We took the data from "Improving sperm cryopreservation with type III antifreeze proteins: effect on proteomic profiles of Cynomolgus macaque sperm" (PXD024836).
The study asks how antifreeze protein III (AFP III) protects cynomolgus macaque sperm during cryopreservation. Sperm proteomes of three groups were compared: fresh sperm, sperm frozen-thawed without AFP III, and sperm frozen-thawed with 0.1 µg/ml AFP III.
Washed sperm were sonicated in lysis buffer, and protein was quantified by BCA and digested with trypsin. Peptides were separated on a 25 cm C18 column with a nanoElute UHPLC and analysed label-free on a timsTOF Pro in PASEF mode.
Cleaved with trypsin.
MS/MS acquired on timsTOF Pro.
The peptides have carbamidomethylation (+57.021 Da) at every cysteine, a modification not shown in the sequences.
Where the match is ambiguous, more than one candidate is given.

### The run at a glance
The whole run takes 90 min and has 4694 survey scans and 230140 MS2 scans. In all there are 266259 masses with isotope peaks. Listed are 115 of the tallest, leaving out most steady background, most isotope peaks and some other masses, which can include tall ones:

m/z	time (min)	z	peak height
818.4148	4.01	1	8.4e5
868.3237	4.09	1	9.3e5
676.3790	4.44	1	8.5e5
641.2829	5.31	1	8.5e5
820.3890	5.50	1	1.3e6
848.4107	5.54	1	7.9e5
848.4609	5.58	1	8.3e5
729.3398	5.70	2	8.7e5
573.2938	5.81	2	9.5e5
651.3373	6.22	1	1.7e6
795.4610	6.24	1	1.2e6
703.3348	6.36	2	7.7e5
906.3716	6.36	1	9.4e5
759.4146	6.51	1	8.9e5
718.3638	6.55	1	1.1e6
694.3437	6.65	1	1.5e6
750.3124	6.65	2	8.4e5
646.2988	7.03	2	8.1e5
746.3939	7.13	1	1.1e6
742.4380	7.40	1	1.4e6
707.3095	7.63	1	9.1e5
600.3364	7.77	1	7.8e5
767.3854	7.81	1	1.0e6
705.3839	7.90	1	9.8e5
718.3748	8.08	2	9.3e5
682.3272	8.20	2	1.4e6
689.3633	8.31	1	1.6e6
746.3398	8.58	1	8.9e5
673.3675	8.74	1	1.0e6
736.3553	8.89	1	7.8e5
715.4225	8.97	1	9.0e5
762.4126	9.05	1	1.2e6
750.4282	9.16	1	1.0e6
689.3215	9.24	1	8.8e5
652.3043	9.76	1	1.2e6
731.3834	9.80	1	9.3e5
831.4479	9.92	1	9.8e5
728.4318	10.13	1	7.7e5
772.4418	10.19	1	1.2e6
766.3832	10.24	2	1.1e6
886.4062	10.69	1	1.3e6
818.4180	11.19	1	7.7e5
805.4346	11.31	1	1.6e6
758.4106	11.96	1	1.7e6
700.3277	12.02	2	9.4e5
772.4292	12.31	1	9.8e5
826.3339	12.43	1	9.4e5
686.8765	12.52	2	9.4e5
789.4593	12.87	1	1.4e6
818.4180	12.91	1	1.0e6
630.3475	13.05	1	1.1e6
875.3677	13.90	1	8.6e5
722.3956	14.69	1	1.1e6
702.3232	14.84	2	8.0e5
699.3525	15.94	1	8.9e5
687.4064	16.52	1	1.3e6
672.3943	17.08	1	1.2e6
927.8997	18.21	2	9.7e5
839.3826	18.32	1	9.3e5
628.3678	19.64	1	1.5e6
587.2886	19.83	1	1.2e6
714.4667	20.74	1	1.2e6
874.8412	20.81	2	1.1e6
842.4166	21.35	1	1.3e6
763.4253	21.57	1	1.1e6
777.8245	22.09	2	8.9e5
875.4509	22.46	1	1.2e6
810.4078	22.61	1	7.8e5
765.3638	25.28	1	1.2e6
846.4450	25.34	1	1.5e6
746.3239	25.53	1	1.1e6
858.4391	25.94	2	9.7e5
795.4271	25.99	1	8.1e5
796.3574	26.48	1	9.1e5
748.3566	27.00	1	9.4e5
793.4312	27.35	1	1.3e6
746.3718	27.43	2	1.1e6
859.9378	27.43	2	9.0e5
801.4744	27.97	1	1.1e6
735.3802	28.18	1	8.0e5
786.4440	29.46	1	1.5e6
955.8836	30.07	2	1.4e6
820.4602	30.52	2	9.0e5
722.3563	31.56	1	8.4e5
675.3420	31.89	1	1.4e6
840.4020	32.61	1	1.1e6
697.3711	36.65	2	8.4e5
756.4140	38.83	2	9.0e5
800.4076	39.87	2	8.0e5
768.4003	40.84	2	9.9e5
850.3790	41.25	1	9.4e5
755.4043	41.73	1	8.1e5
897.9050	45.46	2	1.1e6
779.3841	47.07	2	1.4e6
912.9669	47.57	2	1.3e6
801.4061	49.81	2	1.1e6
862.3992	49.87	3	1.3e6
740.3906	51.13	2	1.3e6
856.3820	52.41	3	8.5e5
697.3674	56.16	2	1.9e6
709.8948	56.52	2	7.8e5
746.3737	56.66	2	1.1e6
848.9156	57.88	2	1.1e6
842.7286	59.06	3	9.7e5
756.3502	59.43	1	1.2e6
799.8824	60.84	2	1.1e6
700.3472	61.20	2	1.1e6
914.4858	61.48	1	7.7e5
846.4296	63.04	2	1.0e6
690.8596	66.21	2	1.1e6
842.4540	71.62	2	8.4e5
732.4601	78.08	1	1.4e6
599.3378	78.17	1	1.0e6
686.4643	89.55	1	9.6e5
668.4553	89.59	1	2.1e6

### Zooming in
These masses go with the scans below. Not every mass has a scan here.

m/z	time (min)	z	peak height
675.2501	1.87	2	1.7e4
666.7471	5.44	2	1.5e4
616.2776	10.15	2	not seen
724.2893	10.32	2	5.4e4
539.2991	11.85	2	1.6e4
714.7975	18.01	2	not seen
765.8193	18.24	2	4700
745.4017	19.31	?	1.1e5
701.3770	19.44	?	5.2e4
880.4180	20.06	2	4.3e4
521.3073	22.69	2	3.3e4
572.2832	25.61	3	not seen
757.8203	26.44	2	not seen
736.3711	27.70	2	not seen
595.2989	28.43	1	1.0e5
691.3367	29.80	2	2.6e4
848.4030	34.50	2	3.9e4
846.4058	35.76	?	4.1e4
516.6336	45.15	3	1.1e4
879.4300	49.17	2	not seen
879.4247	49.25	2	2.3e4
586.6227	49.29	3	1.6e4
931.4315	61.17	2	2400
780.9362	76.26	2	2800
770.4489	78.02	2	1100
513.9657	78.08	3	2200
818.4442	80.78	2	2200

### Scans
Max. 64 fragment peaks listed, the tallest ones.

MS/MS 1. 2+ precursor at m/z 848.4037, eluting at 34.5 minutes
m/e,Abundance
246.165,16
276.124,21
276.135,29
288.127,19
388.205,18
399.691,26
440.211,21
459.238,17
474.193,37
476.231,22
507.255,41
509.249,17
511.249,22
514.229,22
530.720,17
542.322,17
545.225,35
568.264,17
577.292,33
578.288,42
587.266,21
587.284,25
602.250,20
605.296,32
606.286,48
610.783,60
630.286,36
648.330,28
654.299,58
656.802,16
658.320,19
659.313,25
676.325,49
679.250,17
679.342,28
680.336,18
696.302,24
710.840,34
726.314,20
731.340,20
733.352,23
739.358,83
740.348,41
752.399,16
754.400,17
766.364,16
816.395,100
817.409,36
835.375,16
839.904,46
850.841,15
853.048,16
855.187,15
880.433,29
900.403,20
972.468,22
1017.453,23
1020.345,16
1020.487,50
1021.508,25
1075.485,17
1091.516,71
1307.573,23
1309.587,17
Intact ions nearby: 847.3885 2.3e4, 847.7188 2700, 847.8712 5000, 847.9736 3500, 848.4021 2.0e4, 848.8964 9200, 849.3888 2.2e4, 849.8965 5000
Peak assignments:
| m/z | ion |
|---|---|
| 507.255 | y4 |
| 578.288 | y5 |
| 679.342 | y6 |
| 816.395 | y7 |
| 1020.487 | y9 |
| 1091.516 | y10 |
| 610.783 | y11(2+) |
| 1307.573 | y12 |
| 654.299 | y12(2+) |
| 710.840 | y13(2+) |
| 739.358 | y14(2+) |
| 276.135 | b3 |
| 605.296 | b6 |
| 676.325 | b7 |
| 733.352 | b8 |
| 880.433 | b9 |
| 1017.453 | b10 |
| 509.249 | b10(2+) |
| 587.284 | b6-H2O |
| 658.320 | b7-H2O |
| 766.364 | b15-H2O(2+) |
| 577.292 | a6 |
| 648.330 | a7 |
| 839.904 | prec-NH3(2+) |
What it could be:
1) AFGLSEAGFHTACVTK (high)

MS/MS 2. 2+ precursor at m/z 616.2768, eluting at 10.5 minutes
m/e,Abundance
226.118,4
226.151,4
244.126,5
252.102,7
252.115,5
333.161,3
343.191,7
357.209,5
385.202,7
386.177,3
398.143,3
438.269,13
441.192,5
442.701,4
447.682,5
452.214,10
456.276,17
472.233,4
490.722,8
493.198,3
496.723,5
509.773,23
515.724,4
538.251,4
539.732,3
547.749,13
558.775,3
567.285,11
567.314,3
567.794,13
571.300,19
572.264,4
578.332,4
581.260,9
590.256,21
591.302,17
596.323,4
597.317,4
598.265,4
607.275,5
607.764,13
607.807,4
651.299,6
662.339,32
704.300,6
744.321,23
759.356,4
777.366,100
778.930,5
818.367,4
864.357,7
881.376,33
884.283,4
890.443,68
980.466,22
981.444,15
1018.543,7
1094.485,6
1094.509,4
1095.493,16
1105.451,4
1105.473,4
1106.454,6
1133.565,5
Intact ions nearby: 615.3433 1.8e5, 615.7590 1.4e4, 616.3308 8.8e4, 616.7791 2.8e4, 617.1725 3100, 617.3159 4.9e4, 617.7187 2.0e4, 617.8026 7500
Peak assignments:
| m/z | ion |
|---|---|
| 452.214 | y3 |
| 581.260 | y4 |
| 744.321 | y5 |
| 881.376 | y6 |
| 441.192 | y6(2+) |
| 980.466 | y7 |
| 490.722 | y7(2+) |
| 1094.509 | y8 |
| 547.749 | y8(2+) |
| 252.102 | b2 |
| 651.299 | b5 |
| 864.357 | y6-NH3 |
| 333.161 | b3-H2O |
| 607.275 | prec-H2O(2+) |
| 607.764 | prec-NH3(2+) |
What it could be:
1) HNVHYENYR (high)

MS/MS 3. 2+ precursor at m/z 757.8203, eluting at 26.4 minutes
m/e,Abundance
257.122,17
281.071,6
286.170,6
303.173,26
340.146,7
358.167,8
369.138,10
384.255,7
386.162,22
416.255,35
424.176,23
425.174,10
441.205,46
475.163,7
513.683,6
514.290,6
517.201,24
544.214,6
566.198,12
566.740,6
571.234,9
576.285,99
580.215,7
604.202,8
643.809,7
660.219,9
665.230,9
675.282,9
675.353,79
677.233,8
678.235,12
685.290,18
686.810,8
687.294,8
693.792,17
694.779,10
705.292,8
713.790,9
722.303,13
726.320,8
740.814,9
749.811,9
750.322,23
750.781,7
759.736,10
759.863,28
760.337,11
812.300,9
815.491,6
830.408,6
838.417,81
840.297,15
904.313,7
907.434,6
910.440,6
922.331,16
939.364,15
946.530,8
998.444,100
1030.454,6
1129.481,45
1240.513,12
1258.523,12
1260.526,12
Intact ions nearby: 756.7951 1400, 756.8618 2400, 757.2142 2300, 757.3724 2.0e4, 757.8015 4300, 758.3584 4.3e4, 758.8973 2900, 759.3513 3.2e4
Peak assignments:
| m/z | ion |
|---|---|
| 303.173 | y2 |
| 416.255 | y3 |
| 576.285 | y4 |
| 675.353 | y5 |
| 838.417 | y6 |
| 998.444 | y7 |
| 1129.481 | y8 |
| 1258.523 | y9 |
| 693.792 | y10(2+) |
| 722.303 | y11(2+) |
| 257.122 | b3 |
| 386.162 | b4 |
| 517.201 | b5 |
| 677.233 | b6 |
| 840.297 | b7 |
| 939.364 | b8 |
| 1240.513 | y9-H2O |
| 713.790 | y11-NH3(2+) |
| 369.138 | b4-NH3 |
| 922.331 | b8-NH3 |
| 358.167 | a4 |
| 812.300 | a7 |
What it could be:
1) AGQEMCYVCLQR (high)

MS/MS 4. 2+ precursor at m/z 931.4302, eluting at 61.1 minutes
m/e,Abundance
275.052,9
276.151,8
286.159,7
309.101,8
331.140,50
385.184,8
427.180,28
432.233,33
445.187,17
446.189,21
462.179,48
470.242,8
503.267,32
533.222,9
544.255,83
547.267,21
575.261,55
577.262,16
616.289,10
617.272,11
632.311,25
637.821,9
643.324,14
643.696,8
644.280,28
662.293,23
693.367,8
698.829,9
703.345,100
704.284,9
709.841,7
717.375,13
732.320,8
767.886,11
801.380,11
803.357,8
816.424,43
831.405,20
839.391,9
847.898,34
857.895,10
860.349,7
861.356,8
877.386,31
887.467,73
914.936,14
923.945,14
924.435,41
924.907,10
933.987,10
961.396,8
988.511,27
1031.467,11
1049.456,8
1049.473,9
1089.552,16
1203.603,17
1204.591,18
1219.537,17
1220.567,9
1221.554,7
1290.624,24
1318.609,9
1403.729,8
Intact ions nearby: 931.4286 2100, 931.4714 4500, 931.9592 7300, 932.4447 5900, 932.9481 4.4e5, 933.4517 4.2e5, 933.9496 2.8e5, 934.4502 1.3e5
Peak assignments:
| m/z | ion |
|---|---|
| 276.151 | y2 |
| 831.405 | y7 |
| 1219.537 | y10 |
| 1318.609 | y11 |
| 445.187 | b4 |
| 544.255 | b5 |
| 643.324 | b6 |
| 803.357 | b7 |
| 1031.467 | b9 |
| 857.895 | y15-H2O(2+) |
| 427.180 | b4-H2O |
What it could be:
1) [Acetyl]-SDSLVVCEVDPELTEK (fairly high)

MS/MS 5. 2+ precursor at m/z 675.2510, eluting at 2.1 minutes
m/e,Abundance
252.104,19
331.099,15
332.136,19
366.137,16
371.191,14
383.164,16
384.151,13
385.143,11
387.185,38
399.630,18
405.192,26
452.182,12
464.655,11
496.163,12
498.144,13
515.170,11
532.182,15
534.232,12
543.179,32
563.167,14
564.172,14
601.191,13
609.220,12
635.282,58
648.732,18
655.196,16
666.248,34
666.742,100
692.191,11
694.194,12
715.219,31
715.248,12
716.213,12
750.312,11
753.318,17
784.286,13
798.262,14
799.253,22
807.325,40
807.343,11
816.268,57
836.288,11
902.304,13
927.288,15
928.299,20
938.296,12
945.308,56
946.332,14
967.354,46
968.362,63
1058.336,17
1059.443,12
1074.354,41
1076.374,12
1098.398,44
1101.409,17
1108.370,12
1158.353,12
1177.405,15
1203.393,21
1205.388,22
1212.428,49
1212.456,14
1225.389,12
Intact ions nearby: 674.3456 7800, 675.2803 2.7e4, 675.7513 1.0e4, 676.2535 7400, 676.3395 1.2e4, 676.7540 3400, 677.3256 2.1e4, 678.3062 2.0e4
Peak assignments:
| m/z | ion |
|---|---|
| 405.192 | y3 |
| 534.232 | y4 |
| 635.282 | y5 |
| 750.312 | y6 |
| 807.343 | y7 |
| 967.354 | y8 |
| 1098.398 | y9 |
| 1212.456 | y10 |
| 252.104 | b2 |
| 543.179 | b4 |
| 715.219 | b6 |
| 816.268 | b7 |
| 945.308 | b8 |
| 1074.354 | b9 |
| 1203.393 | b10 |
| 387.185 | y3-H2O |
| 798.262 | b7-H2O |
| 799.253 | b7-NH3 |
| 399.630 | b7-H2O(2+) |
| 927.288 | b8-H2O |
| 928.299 | b8-NH3 |
| 464.655 | b8-NH3(2+) |
| 666.248 | prec-H2O(2+) |
| 666.742 | prec-NH3(2+) |
What it could be:
1) HNMCGDTEEEK (high)

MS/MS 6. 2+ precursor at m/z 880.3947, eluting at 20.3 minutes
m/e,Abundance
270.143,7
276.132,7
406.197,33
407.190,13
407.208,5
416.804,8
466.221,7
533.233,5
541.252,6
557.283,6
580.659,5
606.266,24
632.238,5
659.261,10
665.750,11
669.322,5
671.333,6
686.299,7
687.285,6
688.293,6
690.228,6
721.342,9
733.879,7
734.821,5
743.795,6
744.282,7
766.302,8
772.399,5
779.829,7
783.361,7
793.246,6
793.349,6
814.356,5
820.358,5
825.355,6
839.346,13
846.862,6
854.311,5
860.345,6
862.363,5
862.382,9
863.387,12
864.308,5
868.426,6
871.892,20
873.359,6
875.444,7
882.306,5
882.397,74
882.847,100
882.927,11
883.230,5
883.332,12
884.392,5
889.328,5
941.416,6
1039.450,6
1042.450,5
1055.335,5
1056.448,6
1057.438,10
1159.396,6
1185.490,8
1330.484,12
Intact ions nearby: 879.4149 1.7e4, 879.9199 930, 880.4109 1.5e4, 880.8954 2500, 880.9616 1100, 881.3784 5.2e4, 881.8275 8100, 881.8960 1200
Peak assignments:
| m/z | ion |
|---|---|
| 406.197 | y4 |
| 721.342 | y7 |
| 884.392 | y8 |
| 941.416 | y9 |
| 1056.448 | y10 |
| 1185.490 | y11 |
| 687.285 | y13(2+) |
| 1039.450 | b10 |
| 734.821 | y14-H2O(2+) |
| 557.283 | b6-H2O |
| 871.892 | prec-NH3(2+) |
What it could be:
1) VSSISTEDGYTDVSSGR (fairly high)

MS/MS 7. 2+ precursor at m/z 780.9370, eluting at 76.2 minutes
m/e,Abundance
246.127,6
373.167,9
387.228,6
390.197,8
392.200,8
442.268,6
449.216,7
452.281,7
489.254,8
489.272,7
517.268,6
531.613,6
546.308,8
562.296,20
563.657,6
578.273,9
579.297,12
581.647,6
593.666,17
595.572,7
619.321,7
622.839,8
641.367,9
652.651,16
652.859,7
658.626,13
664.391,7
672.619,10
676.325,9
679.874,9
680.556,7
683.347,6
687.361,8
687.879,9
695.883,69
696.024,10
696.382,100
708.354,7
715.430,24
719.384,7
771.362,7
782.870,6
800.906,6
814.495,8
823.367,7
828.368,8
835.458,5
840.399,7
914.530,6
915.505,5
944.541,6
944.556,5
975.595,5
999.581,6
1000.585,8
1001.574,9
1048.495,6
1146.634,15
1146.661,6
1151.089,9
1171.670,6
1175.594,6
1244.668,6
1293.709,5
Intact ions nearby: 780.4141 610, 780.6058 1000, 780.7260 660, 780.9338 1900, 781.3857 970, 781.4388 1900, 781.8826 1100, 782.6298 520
Peak assignments:
| m/z | ion |
|---|---|
| 715.430 | y6 |
| 814.495 | y7 |
| 1171.670 | y10 |
| 390.197 | b3 |
What it could be:
1) FLEPLM[Oxidation]VVLVQEK (very low)

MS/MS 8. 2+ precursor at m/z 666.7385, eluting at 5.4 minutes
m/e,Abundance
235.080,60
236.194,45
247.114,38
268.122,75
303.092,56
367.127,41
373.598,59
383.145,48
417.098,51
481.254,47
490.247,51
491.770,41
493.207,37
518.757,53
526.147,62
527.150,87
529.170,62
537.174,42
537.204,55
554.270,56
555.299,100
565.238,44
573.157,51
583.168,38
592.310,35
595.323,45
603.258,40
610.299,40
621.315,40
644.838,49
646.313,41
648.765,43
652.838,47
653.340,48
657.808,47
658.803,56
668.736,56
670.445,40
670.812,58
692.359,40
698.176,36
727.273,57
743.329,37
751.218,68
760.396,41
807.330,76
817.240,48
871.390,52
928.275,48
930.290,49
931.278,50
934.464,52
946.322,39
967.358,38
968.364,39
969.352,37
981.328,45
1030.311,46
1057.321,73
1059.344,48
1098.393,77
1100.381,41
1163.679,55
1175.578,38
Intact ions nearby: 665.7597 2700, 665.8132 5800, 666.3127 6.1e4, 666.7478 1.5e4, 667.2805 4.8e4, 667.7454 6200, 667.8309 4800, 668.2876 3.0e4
Compared with scan 5, the neutral mass is about 17.02 Da lighter. Recurring here: that scan's y7, y8 and y9. Shifted by that mass: that scan's b2 to 235.080, b4 to 526.147, b8 to 928.275, b9 to 1057.321.
Peak assignments:
| m/z | ion |
|---|---|
| 807.330 | y7 |
| 967.358 | y8 |
| 1098.393 | y9 |
| 235.080 | b2 |
| 526.147 | b4 |
| 583.168 | b5 |
| 928.275 | b8 |
| 1057.321 | b9 |
| 529.170 | b9(2+) |
| 968.364 | y8 M+1 |
What it could be:
1) HN[Ammonia-loss]MCGDTEEEK (medium)

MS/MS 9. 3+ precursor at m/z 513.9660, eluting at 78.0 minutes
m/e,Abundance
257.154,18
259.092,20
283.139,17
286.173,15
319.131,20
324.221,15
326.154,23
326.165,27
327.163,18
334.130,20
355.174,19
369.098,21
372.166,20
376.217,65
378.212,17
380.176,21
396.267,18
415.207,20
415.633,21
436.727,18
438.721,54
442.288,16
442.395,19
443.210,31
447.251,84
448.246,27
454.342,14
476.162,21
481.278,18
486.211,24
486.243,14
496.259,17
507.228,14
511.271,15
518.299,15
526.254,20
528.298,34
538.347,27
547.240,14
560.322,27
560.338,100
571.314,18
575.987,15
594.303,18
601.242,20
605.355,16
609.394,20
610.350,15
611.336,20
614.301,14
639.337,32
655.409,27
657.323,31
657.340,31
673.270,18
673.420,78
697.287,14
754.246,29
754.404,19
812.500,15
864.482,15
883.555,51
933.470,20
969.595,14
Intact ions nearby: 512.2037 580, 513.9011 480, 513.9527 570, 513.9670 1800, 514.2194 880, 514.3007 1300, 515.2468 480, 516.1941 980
Peak assignments:
| m/z | ion |
|---|---|
| 376.217 | y3 |
| 447.251 | y4 |
| 560.338 | y5 |
| 673.420 | y6 |
| 883.555 | y8 |
| 443.210 | b4 |
| 657.340 | b6 |
| 655.409 | y6-H2O |
| 605.355 | y11-NH3(2+) |
| 639.337 | b6-H2O |
| 286.173 | a3 |
| 609.394 | internal PLILAT |
What it could be:
1) LAEELTPLILATQK (high)

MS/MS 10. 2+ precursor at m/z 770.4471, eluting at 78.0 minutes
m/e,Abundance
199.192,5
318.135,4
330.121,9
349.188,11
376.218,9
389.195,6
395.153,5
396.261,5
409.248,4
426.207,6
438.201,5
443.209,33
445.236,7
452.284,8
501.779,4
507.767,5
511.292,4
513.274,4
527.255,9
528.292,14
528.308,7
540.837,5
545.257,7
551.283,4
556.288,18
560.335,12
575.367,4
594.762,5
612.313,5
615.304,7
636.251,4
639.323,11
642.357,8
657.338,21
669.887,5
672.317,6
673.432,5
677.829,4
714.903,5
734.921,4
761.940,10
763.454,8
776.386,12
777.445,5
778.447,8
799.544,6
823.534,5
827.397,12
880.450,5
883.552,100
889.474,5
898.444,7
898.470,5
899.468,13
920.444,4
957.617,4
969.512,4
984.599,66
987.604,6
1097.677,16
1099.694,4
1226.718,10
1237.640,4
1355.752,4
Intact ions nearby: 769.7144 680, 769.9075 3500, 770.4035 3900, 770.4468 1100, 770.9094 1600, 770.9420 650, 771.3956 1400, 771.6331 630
Same neutral mass as scan 9, at another charge and at about the same time. Shared peaks include scan 9's b4, b6, y3, y5, y6 and y8.
Peak assignments:
| m/z | ion |
|---|---|
| 376.218 | y3 |
| 560.335 | y5 |
| 673.432 | y6 |
| 883.552 | y8 |
| 984.599 | y9 |
| 1097.677 | y10 |
| 1226.718 | y11 |
| 1355.752 | y12 |
| 443.209 | b4 |
| 556.288 | b5 |
| 657.338 | b6 |
| 540.837 | y10-NH3(2+) |
| 669.887 | y12-NH3(2+) |
| 639.323 | b6-H2O |
| 761.940 | prec-NH3(2+) |
What it could be:
1) LAEELTPLILATQK (high)

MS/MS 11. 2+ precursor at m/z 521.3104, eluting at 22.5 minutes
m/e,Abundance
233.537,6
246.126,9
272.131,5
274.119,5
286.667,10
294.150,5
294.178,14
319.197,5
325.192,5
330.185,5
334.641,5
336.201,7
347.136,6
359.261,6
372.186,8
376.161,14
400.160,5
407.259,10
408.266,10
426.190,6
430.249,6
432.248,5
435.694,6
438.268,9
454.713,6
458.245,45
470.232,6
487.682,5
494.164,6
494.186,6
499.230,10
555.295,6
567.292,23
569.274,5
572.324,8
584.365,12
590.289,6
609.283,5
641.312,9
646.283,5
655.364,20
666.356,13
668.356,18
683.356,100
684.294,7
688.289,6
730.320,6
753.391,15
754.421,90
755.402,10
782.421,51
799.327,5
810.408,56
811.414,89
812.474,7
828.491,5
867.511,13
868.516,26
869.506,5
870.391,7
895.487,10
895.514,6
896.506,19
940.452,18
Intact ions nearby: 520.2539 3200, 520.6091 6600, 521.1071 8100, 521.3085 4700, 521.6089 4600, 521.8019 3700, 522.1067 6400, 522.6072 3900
Peak assignments:
| m/z | ion |
|---|---|
| 359.261 | y3 |
| 584.365 | y5 |
| 828.491 | y7 |
| 458.245 | b4 |
| 555.295 | b5 |
| 683.356 | b6 |
| 782.421 | b7 |
| 895.514 | b8 |
| 294.150 | b3-NH3 |
| 430.249 | a4 |
| 754.421 | a7 |
| 867.511 | a8 |
| 438.268 | internal PQVI |
| 470.232 | internal PFPQ |
What it could be:
1) GRPFPQVIK (high)

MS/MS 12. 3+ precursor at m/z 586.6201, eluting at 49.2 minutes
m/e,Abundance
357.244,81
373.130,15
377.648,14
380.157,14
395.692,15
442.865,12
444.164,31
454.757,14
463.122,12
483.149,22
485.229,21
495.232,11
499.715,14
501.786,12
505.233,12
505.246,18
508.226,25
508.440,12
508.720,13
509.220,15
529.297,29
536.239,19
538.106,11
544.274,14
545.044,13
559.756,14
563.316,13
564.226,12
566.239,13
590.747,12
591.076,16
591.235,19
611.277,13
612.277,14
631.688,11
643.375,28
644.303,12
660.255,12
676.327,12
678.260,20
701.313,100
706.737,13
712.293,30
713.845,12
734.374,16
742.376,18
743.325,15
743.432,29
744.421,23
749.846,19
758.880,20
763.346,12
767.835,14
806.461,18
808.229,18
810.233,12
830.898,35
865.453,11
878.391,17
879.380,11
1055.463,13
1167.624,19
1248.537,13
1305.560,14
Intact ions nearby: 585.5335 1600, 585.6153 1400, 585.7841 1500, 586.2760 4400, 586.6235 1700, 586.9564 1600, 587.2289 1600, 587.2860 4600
Peak assignments:
| m/z | ion |
|---|---|
| 357.244 | y3 |
| 529.297 | y5 |
| 743.432 | y7 |
| 1167.624 | y11 |
| 758.880 | y14(2+) |
| 830.898 | y16(2+) |
| 444.164 | b5 |
| 591.235 | b6 |
| 678.260 | b7 |
| 878.391 | b9 |
| 508.226 | b10(2+) |
| 701.313 | b14(2+) |
| 749.846 | b15(2+) |
| 660.255 | b7-H2O |
What it could be:
1) PGSSDFSLSHTLGDPIK (high)

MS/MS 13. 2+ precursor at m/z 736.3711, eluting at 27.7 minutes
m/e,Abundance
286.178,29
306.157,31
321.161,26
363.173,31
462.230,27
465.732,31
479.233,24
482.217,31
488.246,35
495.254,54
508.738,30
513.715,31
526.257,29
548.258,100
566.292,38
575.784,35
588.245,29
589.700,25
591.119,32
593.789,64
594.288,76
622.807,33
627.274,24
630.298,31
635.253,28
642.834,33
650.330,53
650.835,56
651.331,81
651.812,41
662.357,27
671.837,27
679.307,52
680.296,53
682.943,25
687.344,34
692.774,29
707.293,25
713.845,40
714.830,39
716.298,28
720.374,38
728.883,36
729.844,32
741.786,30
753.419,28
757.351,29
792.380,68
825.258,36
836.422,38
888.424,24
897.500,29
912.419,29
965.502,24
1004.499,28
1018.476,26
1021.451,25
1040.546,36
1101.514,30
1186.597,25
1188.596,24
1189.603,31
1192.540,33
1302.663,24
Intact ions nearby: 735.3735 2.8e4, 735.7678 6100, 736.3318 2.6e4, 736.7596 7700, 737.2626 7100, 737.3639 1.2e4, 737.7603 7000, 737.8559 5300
Peak assignments:
| m/z | ion |
|---|---|
| 548.258 | y6 |
| 679.307 | y7 |
| 792.380 | y8 |
| 508.738 | y10(2+) |
| 593.789 | y12(2+) |
| 650.330 | y13(2+) |
| 912.419 | y9-NH3 |
| 662.357 | b7-H2O |
| 594.288 | y12(2+) M+1 |
| 650.835 | y13(2+) M+1 |
| 651.331 | y13(2+) M+2 |
What it could be:
1) TAIGLSHIMSAGDAK (fairly high)

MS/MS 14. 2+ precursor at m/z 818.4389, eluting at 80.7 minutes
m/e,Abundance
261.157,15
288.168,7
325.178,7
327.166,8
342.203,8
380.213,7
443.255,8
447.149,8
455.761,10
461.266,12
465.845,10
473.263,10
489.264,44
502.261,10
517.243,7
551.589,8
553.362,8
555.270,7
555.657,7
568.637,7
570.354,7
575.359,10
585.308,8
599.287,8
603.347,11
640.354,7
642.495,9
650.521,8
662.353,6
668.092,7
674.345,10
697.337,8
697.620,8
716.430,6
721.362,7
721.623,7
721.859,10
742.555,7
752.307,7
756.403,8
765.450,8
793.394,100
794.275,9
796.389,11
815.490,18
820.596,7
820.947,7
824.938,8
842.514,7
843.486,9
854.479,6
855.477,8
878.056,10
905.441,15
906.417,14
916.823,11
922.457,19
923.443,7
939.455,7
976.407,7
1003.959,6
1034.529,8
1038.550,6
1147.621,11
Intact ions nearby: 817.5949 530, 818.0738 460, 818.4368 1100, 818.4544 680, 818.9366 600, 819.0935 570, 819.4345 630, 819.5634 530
Peak assignments:
| m/z | ion |
|---|---|
| 599.287 | y5 |
| 793.394 | y7 |
| 1034.529 | y9 |
| 1147.621 | y10 |
| 342.203 | b3 |
| 489.264 | b4 |
| 843.486 | b7 |
| 815.490 | a7 |
What it could be:
1) LLDFLLQPPHLQAM (low)

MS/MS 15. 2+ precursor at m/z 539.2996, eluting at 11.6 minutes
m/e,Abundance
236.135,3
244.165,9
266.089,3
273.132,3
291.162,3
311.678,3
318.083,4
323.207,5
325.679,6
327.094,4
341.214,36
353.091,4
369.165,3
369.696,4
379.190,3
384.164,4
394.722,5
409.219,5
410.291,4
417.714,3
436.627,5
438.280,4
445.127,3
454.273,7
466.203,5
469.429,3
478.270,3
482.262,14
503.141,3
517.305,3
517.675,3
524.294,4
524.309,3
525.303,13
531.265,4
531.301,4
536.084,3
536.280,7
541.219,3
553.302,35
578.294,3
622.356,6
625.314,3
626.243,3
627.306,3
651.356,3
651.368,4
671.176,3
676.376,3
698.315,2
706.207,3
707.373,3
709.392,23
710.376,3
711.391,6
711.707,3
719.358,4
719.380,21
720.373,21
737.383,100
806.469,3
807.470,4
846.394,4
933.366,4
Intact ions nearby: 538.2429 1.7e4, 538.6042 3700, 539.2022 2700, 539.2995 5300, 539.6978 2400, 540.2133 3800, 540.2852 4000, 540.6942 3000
Peak assignments:
| m/z | ion |
|---|---|
| 244.165 | y2 |
| 341.214 | y3 |
| 525.303 | y5 |
| 806.469 | y8 |
| 482.262 | b4 |
| 553.302 | b5 |
| 325.679 | b6(2+) |
| 737.383 | b7 |
| 536.280 | b5-NH3 |
| 719.380 | b7-H2O |
| 454.273 | a4 |
| 709.392 | a7 |
| 379.190 | internal PSPP |
| 438.280 | internal RPLA |
What it could be:
1) DRPLAPSPPK (high)

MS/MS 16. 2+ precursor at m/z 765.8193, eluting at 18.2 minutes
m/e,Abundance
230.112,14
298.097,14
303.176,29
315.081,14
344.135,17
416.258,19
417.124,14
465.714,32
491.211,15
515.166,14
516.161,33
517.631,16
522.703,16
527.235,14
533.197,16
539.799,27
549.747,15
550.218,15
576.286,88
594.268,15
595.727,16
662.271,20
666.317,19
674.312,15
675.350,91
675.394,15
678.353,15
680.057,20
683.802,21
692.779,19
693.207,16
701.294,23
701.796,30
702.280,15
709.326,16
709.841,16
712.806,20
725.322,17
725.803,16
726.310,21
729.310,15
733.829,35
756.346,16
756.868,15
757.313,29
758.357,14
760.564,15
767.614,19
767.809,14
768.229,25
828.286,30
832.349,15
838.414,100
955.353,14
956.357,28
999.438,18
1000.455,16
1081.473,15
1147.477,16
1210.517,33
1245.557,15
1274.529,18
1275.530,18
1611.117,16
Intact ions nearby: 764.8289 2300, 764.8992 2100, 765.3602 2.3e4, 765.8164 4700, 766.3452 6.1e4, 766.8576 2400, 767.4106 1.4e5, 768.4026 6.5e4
Against scan 3, the neutral mass is about 16.00 Da heavier. The peaks in common include that scan's y2, y3, y4, y5 and y6. Moved by the same mass, divided by the ion's charge: scan 3's b5 to 533.197, b8 to 955.353, y9 to 1274.529, y10(2+) to 701.796.
Peak assignments:
| m/z | ion |
|---|---|
| 303.176 | y2 |
| 416.258 | y3 |
| 576.286 | y4 |
| 675.350 | y5 |
| 838.414 | y6 |
| 1274.529 | y9 |
| 701.796 | y10(2+) |
| 533.197 | b5 |
| 955.353 | b8 |
| 491.211 | y7-NH3(2+) |
| 1210.517 | y9-CH4SO |
| 692.779 | y10-H2O(2+) |
| 516.161 | b5-NH3 |
| 757.313 | prec-NH3(2+) |
| 1275.530 | y9 M+1 |
What it could be:
1) AGQEM[Oxidation]CYVCLQR (high)

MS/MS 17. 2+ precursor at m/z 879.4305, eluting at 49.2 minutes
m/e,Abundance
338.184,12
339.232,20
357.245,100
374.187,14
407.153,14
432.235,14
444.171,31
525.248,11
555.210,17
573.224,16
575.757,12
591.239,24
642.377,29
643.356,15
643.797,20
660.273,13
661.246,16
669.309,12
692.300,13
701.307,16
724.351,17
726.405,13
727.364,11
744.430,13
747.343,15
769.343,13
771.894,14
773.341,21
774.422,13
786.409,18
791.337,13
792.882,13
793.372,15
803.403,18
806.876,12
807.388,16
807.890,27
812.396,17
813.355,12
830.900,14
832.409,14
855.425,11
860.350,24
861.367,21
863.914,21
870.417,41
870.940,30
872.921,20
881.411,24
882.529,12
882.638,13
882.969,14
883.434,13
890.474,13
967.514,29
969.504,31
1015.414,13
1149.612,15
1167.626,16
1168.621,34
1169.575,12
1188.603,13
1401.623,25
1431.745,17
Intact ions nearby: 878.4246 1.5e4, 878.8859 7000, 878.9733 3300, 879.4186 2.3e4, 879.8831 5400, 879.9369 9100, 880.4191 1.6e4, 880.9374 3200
Same neutral mass as scan 12, in a different charge state and at about the same time. Recurring here: that scan's b5, b6, b14(2+), y3, y11 and y16(2+).
Peak assignments:
| m/z | ion |
|---|---|
| 357.245 | y3 |
| 642.377 | y6 |
| 967.514 | y9 |
| 1167.626 | y11 |
| 830.900 | y16(2+) |
| 444.171 | b5 |
| 591.239 | b6 |
| 791.337 | b8 |
| 643.797 | b13(2+) |
| 1401.623 | b14 |
| 701.307 | b14(2+) |
| 726.405 | y7-NH3 |
| 432.235 | y8-NH3(2+) |
| 1149.612 | y11-H2O |
| 573.224 | b6-H2O |
| 660.273 | b7-H2O |
| 773.341 | b8-H2O |
| 692.300 | b14-H2O(2+) |
| 870.417 | prec-H2O(2+) |
| 870.940 | prec-NH3(2+) |
What it could be:
1) PGSSDFSLSHTLGDPIK (medium)

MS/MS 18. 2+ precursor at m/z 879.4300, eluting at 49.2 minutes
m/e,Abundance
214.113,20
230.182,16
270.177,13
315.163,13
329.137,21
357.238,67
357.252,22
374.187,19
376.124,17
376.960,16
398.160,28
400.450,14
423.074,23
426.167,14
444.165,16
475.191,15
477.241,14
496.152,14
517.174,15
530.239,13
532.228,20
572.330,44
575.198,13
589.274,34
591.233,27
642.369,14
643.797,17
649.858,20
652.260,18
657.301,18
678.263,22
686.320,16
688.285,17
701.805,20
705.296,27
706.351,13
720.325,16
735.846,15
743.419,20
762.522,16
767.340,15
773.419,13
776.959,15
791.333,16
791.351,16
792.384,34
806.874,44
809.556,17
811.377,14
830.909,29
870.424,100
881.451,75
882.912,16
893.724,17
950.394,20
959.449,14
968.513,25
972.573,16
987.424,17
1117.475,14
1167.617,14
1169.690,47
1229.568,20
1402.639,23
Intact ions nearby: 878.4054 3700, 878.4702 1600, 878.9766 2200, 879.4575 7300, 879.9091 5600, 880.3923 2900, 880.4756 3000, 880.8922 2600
The same neutral mass as scan 12, at another charge and at about the same time. Shared peaks include scan 12's b5, b6, b7, y3, y7, y11 and y16(2+).
Peak assignments:
| m/z | ion |
|---|---|
| 357.252 | y3 |
| 642.369 | y6 |
| 743.419 | y7 |
| 1167.617 | y11 |
| 830.909 | y16(2+) |
| 329.137 | b4 |
| 444.165 | b5 |
| 591.233 | b6 |
| 678.263 | b7 |
| 791.351 | b8 |
| 1229.568 | b12 |
| 643.797 | b13(2+) |
| 706.351 | y13-H2O(2+) |
| 214.113 | a3 |
| 870.424 | prec-H2O(2+) |
What it could be:
1) PGSSDFSLSHTLGDPIK (high)

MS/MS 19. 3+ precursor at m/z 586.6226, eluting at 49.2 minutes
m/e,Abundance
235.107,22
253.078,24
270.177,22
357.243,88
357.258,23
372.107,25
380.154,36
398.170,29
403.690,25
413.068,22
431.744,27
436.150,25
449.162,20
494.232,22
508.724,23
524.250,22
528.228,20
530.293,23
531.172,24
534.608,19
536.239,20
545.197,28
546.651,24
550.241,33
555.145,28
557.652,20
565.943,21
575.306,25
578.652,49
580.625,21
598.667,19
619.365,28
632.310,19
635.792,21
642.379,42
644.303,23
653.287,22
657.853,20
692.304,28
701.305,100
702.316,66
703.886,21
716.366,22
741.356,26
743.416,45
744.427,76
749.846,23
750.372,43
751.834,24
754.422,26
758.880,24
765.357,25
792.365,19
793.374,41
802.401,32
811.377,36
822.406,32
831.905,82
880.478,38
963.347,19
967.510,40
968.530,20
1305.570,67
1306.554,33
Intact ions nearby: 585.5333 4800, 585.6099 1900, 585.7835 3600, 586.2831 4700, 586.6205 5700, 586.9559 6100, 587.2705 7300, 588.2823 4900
Same neutral mass as scan 18, in a different charge state and at about the same time. Shared peaks include scan 18's y3, y6 and y7.
Peak assignments:
| m/z | ion |
|---|---|
| 357.243 | y3 |
| 642.379 | y6 |
| 743.416 | y7 |
| 880.478 | y8 |
| 967.510 | y9 |
| 657.853 | y12(2+) |
| 758.880 | y14(2+) |
| 802.401 | y15(2+) |
| 701.305 | b14(2+) |
| 749.846 | b15(2+) |
| 431.744 | y8-H2O(2+) |
| 575.306 | y11-H2O(2+) |
| 750.372 | y14-NH3(2+) |
| 793.374 | y15-H2O(2+) |
| 822.406 | y16-NH3(2+) |
| 692.304 | b14-H2O(2+) |
| 580.625 | prec-H2O(3+) |
What it could be:
1) PGSSDFSLSHTLGDPIK (high)

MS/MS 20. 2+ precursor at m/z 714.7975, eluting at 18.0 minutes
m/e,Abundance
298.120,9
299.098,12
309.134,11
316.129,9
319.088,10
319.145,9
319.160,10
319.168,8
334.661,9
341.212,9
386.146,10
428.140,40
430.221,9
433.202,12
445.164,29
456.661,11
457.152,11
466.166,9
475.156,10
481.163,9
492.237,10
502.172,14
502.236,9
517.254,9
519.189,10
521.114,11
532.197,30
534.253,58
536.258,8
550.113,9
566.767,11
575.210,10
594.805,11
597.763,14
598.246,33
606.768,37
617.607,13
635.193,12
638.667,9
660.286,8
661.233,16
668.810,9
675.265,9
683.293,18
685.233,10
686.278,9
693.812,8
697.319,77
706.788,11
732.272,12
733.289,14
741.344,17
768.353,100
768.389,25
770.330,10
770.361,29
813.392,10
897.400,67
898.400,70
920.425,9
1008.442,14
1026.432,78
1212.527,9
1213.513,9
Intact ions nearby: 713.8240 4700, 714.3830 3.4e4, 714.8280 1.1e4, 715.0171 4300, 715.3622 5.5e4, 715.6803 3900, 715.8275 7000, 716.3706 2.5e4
Peak assignments:
| m/z | ion |
|---|---|
| 319.168 | y3 |
| 433.202 | y4 |
| 534.253 | y5 |
| 697.319 | y6 |
| 768.353 | y7 |
| 897.400 | y8 |
| 1026.432 | y9 |
| 1212.527 | y10 |
| 606.768 | y10(2+) |
| 532.197 | b4 |
| 661.233 | b5 |
| 732.272 | b6 |
| 1008.442 | y9-H2O |
| 597.763 | y10-H2O(2+) |
| 598.246 | y10-NH3(2+) |
| 445.164 | internal EWE |
| 898.400 | y8 M+1 |
What it could be:
1) SEWEEAYTNSGR (high)

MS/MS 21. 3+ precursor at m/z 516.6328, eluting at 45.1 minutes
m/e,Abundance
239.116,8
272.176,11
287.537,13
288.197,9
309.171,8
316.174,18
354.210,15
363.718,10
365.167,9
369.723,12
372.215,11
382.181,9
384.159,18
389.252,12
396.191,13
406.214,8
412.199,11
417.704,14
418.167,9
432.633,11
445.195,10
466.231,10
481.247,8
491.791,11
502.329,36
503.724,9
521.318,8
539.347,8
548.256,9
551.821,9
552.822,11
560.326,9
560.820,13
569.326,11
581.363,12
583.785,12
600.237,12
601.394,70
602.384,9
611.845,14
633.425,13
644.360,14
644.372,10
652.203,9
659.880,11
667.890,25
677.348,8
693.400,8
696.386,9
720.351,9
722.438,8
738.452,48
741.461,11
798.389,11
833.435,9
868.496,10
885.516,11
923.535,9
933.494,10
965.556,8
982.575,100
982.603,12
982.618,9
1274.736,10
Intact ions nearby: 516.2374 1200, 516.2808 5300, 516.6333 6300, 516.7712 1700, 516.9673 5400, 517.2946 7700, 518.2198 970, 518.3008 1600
Peak assignments:
| m/z | ion |
|---|---|
| 288.197 | y2 |
| 389.252 | y3 |
| 502.329 | y4 |
| 601.394 | y5 |
| 738.452 | y6 |
| 369.723 | y6(2+) |
| 885.516 | y7 |
| 982.575 | y8 |
| 491.791 | y8(2+) |
| 560.326 | y9(2+) |
| 372.215 | y3-NH3 |
| 868.496 | y7-NH3 |
| 965.556 | y8-NH3 |
| 382.181 | internal HPF |
| 481.247 | internal PFHV |
What it could be:
1) TLITHPFHVITLR (high)

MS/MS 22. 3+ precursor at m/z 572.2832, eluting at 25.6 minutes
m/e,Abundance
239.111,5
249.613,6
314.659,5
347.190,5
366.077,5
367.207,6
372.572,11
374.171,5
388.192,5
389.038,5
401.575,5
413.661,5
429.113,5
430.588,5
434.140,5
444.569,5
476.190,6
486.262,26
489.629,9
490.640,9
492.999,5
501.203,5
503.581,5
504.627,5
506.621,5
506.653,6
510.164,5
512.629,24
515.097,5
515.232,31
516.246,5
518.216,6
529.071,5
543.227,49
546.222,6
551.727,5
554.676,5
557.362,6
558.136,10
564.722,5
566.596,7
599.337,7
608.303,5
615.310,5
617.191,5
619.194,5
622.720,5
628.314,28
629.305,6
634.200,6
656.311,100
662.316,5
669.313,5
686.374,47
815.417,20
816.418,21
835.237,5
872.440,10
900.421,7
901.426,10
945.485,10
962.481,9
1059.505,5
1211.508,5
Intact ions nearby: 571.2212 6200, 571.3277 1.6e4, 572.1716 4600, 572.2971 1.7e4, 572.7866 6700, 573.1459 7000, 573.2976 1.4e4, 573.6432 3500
Peak assignments:
| m/z | ion |
|---|---|
| 486.262 | y4 |
| 686.374 | y6 |
| 815.417 | y7 |
| 962.481 | y8 |
| 543.227 | b4 |
| 656.311 | b5 |
| 900.421 | b7 |
| 367.207 | y3-H2O |
| 515.232 | a4 |
| 628.314 | a5 |
| 872.440 | a7 |
| 239.111 | internal TH |
| 816.418 | y7 M+1 |
What it could be:
1) RPCEIPFESLTTHK (fairly high)

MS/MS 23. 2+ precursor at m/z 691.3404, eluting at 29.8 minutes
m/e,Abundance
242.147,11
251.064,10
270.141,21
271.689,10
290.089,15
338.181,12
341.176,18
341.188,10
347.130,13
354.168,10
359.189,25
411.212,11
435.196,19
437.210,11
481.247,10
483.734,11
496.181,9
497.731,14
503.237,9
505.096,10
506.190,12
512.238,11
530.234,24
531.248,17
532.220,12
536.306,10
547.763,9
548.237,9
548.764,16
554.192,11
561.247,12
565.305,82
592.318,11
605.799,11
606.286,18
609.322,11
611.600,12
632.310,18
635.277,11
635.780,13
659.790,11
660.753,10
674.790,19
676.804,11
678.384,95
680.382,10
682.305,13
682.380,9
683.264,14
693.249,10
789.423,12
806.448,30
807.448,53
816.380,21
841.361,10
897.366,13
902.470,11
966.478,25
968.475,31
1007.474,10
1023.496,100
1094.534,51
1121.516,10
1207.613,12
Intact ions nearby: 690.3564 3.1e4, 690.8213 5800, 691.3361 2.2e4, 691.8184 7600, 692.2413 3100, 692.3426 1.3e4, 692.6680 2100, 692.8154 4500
Peak assignments:
| m/z | ion |
|---|---|
| 338.181 | y2 |
| 565.305 | y4 |
| 678.384 | y5 |
| 806.448 | y6 |
| 966.478 | y7 |
| 483.734 | y7(2+) |
| 1023.496 | y8 |
| 1094.534 | y9 |
| 547.763 | y9(2+) |
| 1207.613 | y10 |
| 359.189 | b4 |
| 435.196 | y3-NH3 |
| 789.423 | y6-NH3 |
| 270.141 | b3-H2O |
| 341.176 | b4-H2O |
| 242.147 | internal QI |
What it could be:
1) SSLAGCQIINYR (high)

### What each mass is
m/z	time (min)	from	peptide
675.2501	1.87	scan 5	HNMCGDTEEEK
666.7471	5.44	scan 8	HN[Ammonia-loss]MCGDTEEEK (uncertain)
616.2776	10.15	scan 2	HNVHYENYR
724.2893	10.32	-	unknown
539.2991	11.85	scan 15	DRPLAPSPPK
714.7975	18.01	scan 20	SEWEEAYTNSGR
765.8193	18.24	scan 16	AGQEM[Oxidation]CYVCLQR
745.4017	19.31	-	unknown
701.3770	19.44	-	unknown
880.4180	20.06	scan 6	VSSISTEDGYTDVSSGR
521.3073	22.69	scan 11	GRPFPQVIK
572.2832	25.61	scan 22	RPCEIPFESLTTHK
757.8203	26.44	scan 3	AGQEMCYVCLQR
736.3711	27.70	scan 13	TAIGLSHIMSAGDAK
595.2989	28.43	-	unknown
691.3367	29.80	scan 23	SSLAGCQIINYR
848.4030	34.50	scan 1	AFGLSEAGFHTACVTK
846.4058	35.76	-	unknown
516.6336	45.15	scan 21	TLITHPFHVITLR
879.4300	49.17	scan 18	PGSSDFSLSHTLGDPIK
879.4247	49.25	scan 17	PGSSDFSLSHTLGDPIK (uncertain)
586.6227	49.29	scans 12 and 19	PGSSDFSLSHTLGDPIK
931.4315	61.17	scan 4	[Acetyl]-SDSLVVCEVDPELTEK
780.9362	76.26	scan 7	FLEPLM[Oxidation]VVLVQEK (only a guess)
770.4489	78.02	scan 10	LAEELTPLILATQK
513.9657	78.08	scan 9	LAEELTPLILATQK
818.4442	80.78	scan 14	LLDFLLQPPHLQAM (only a guess)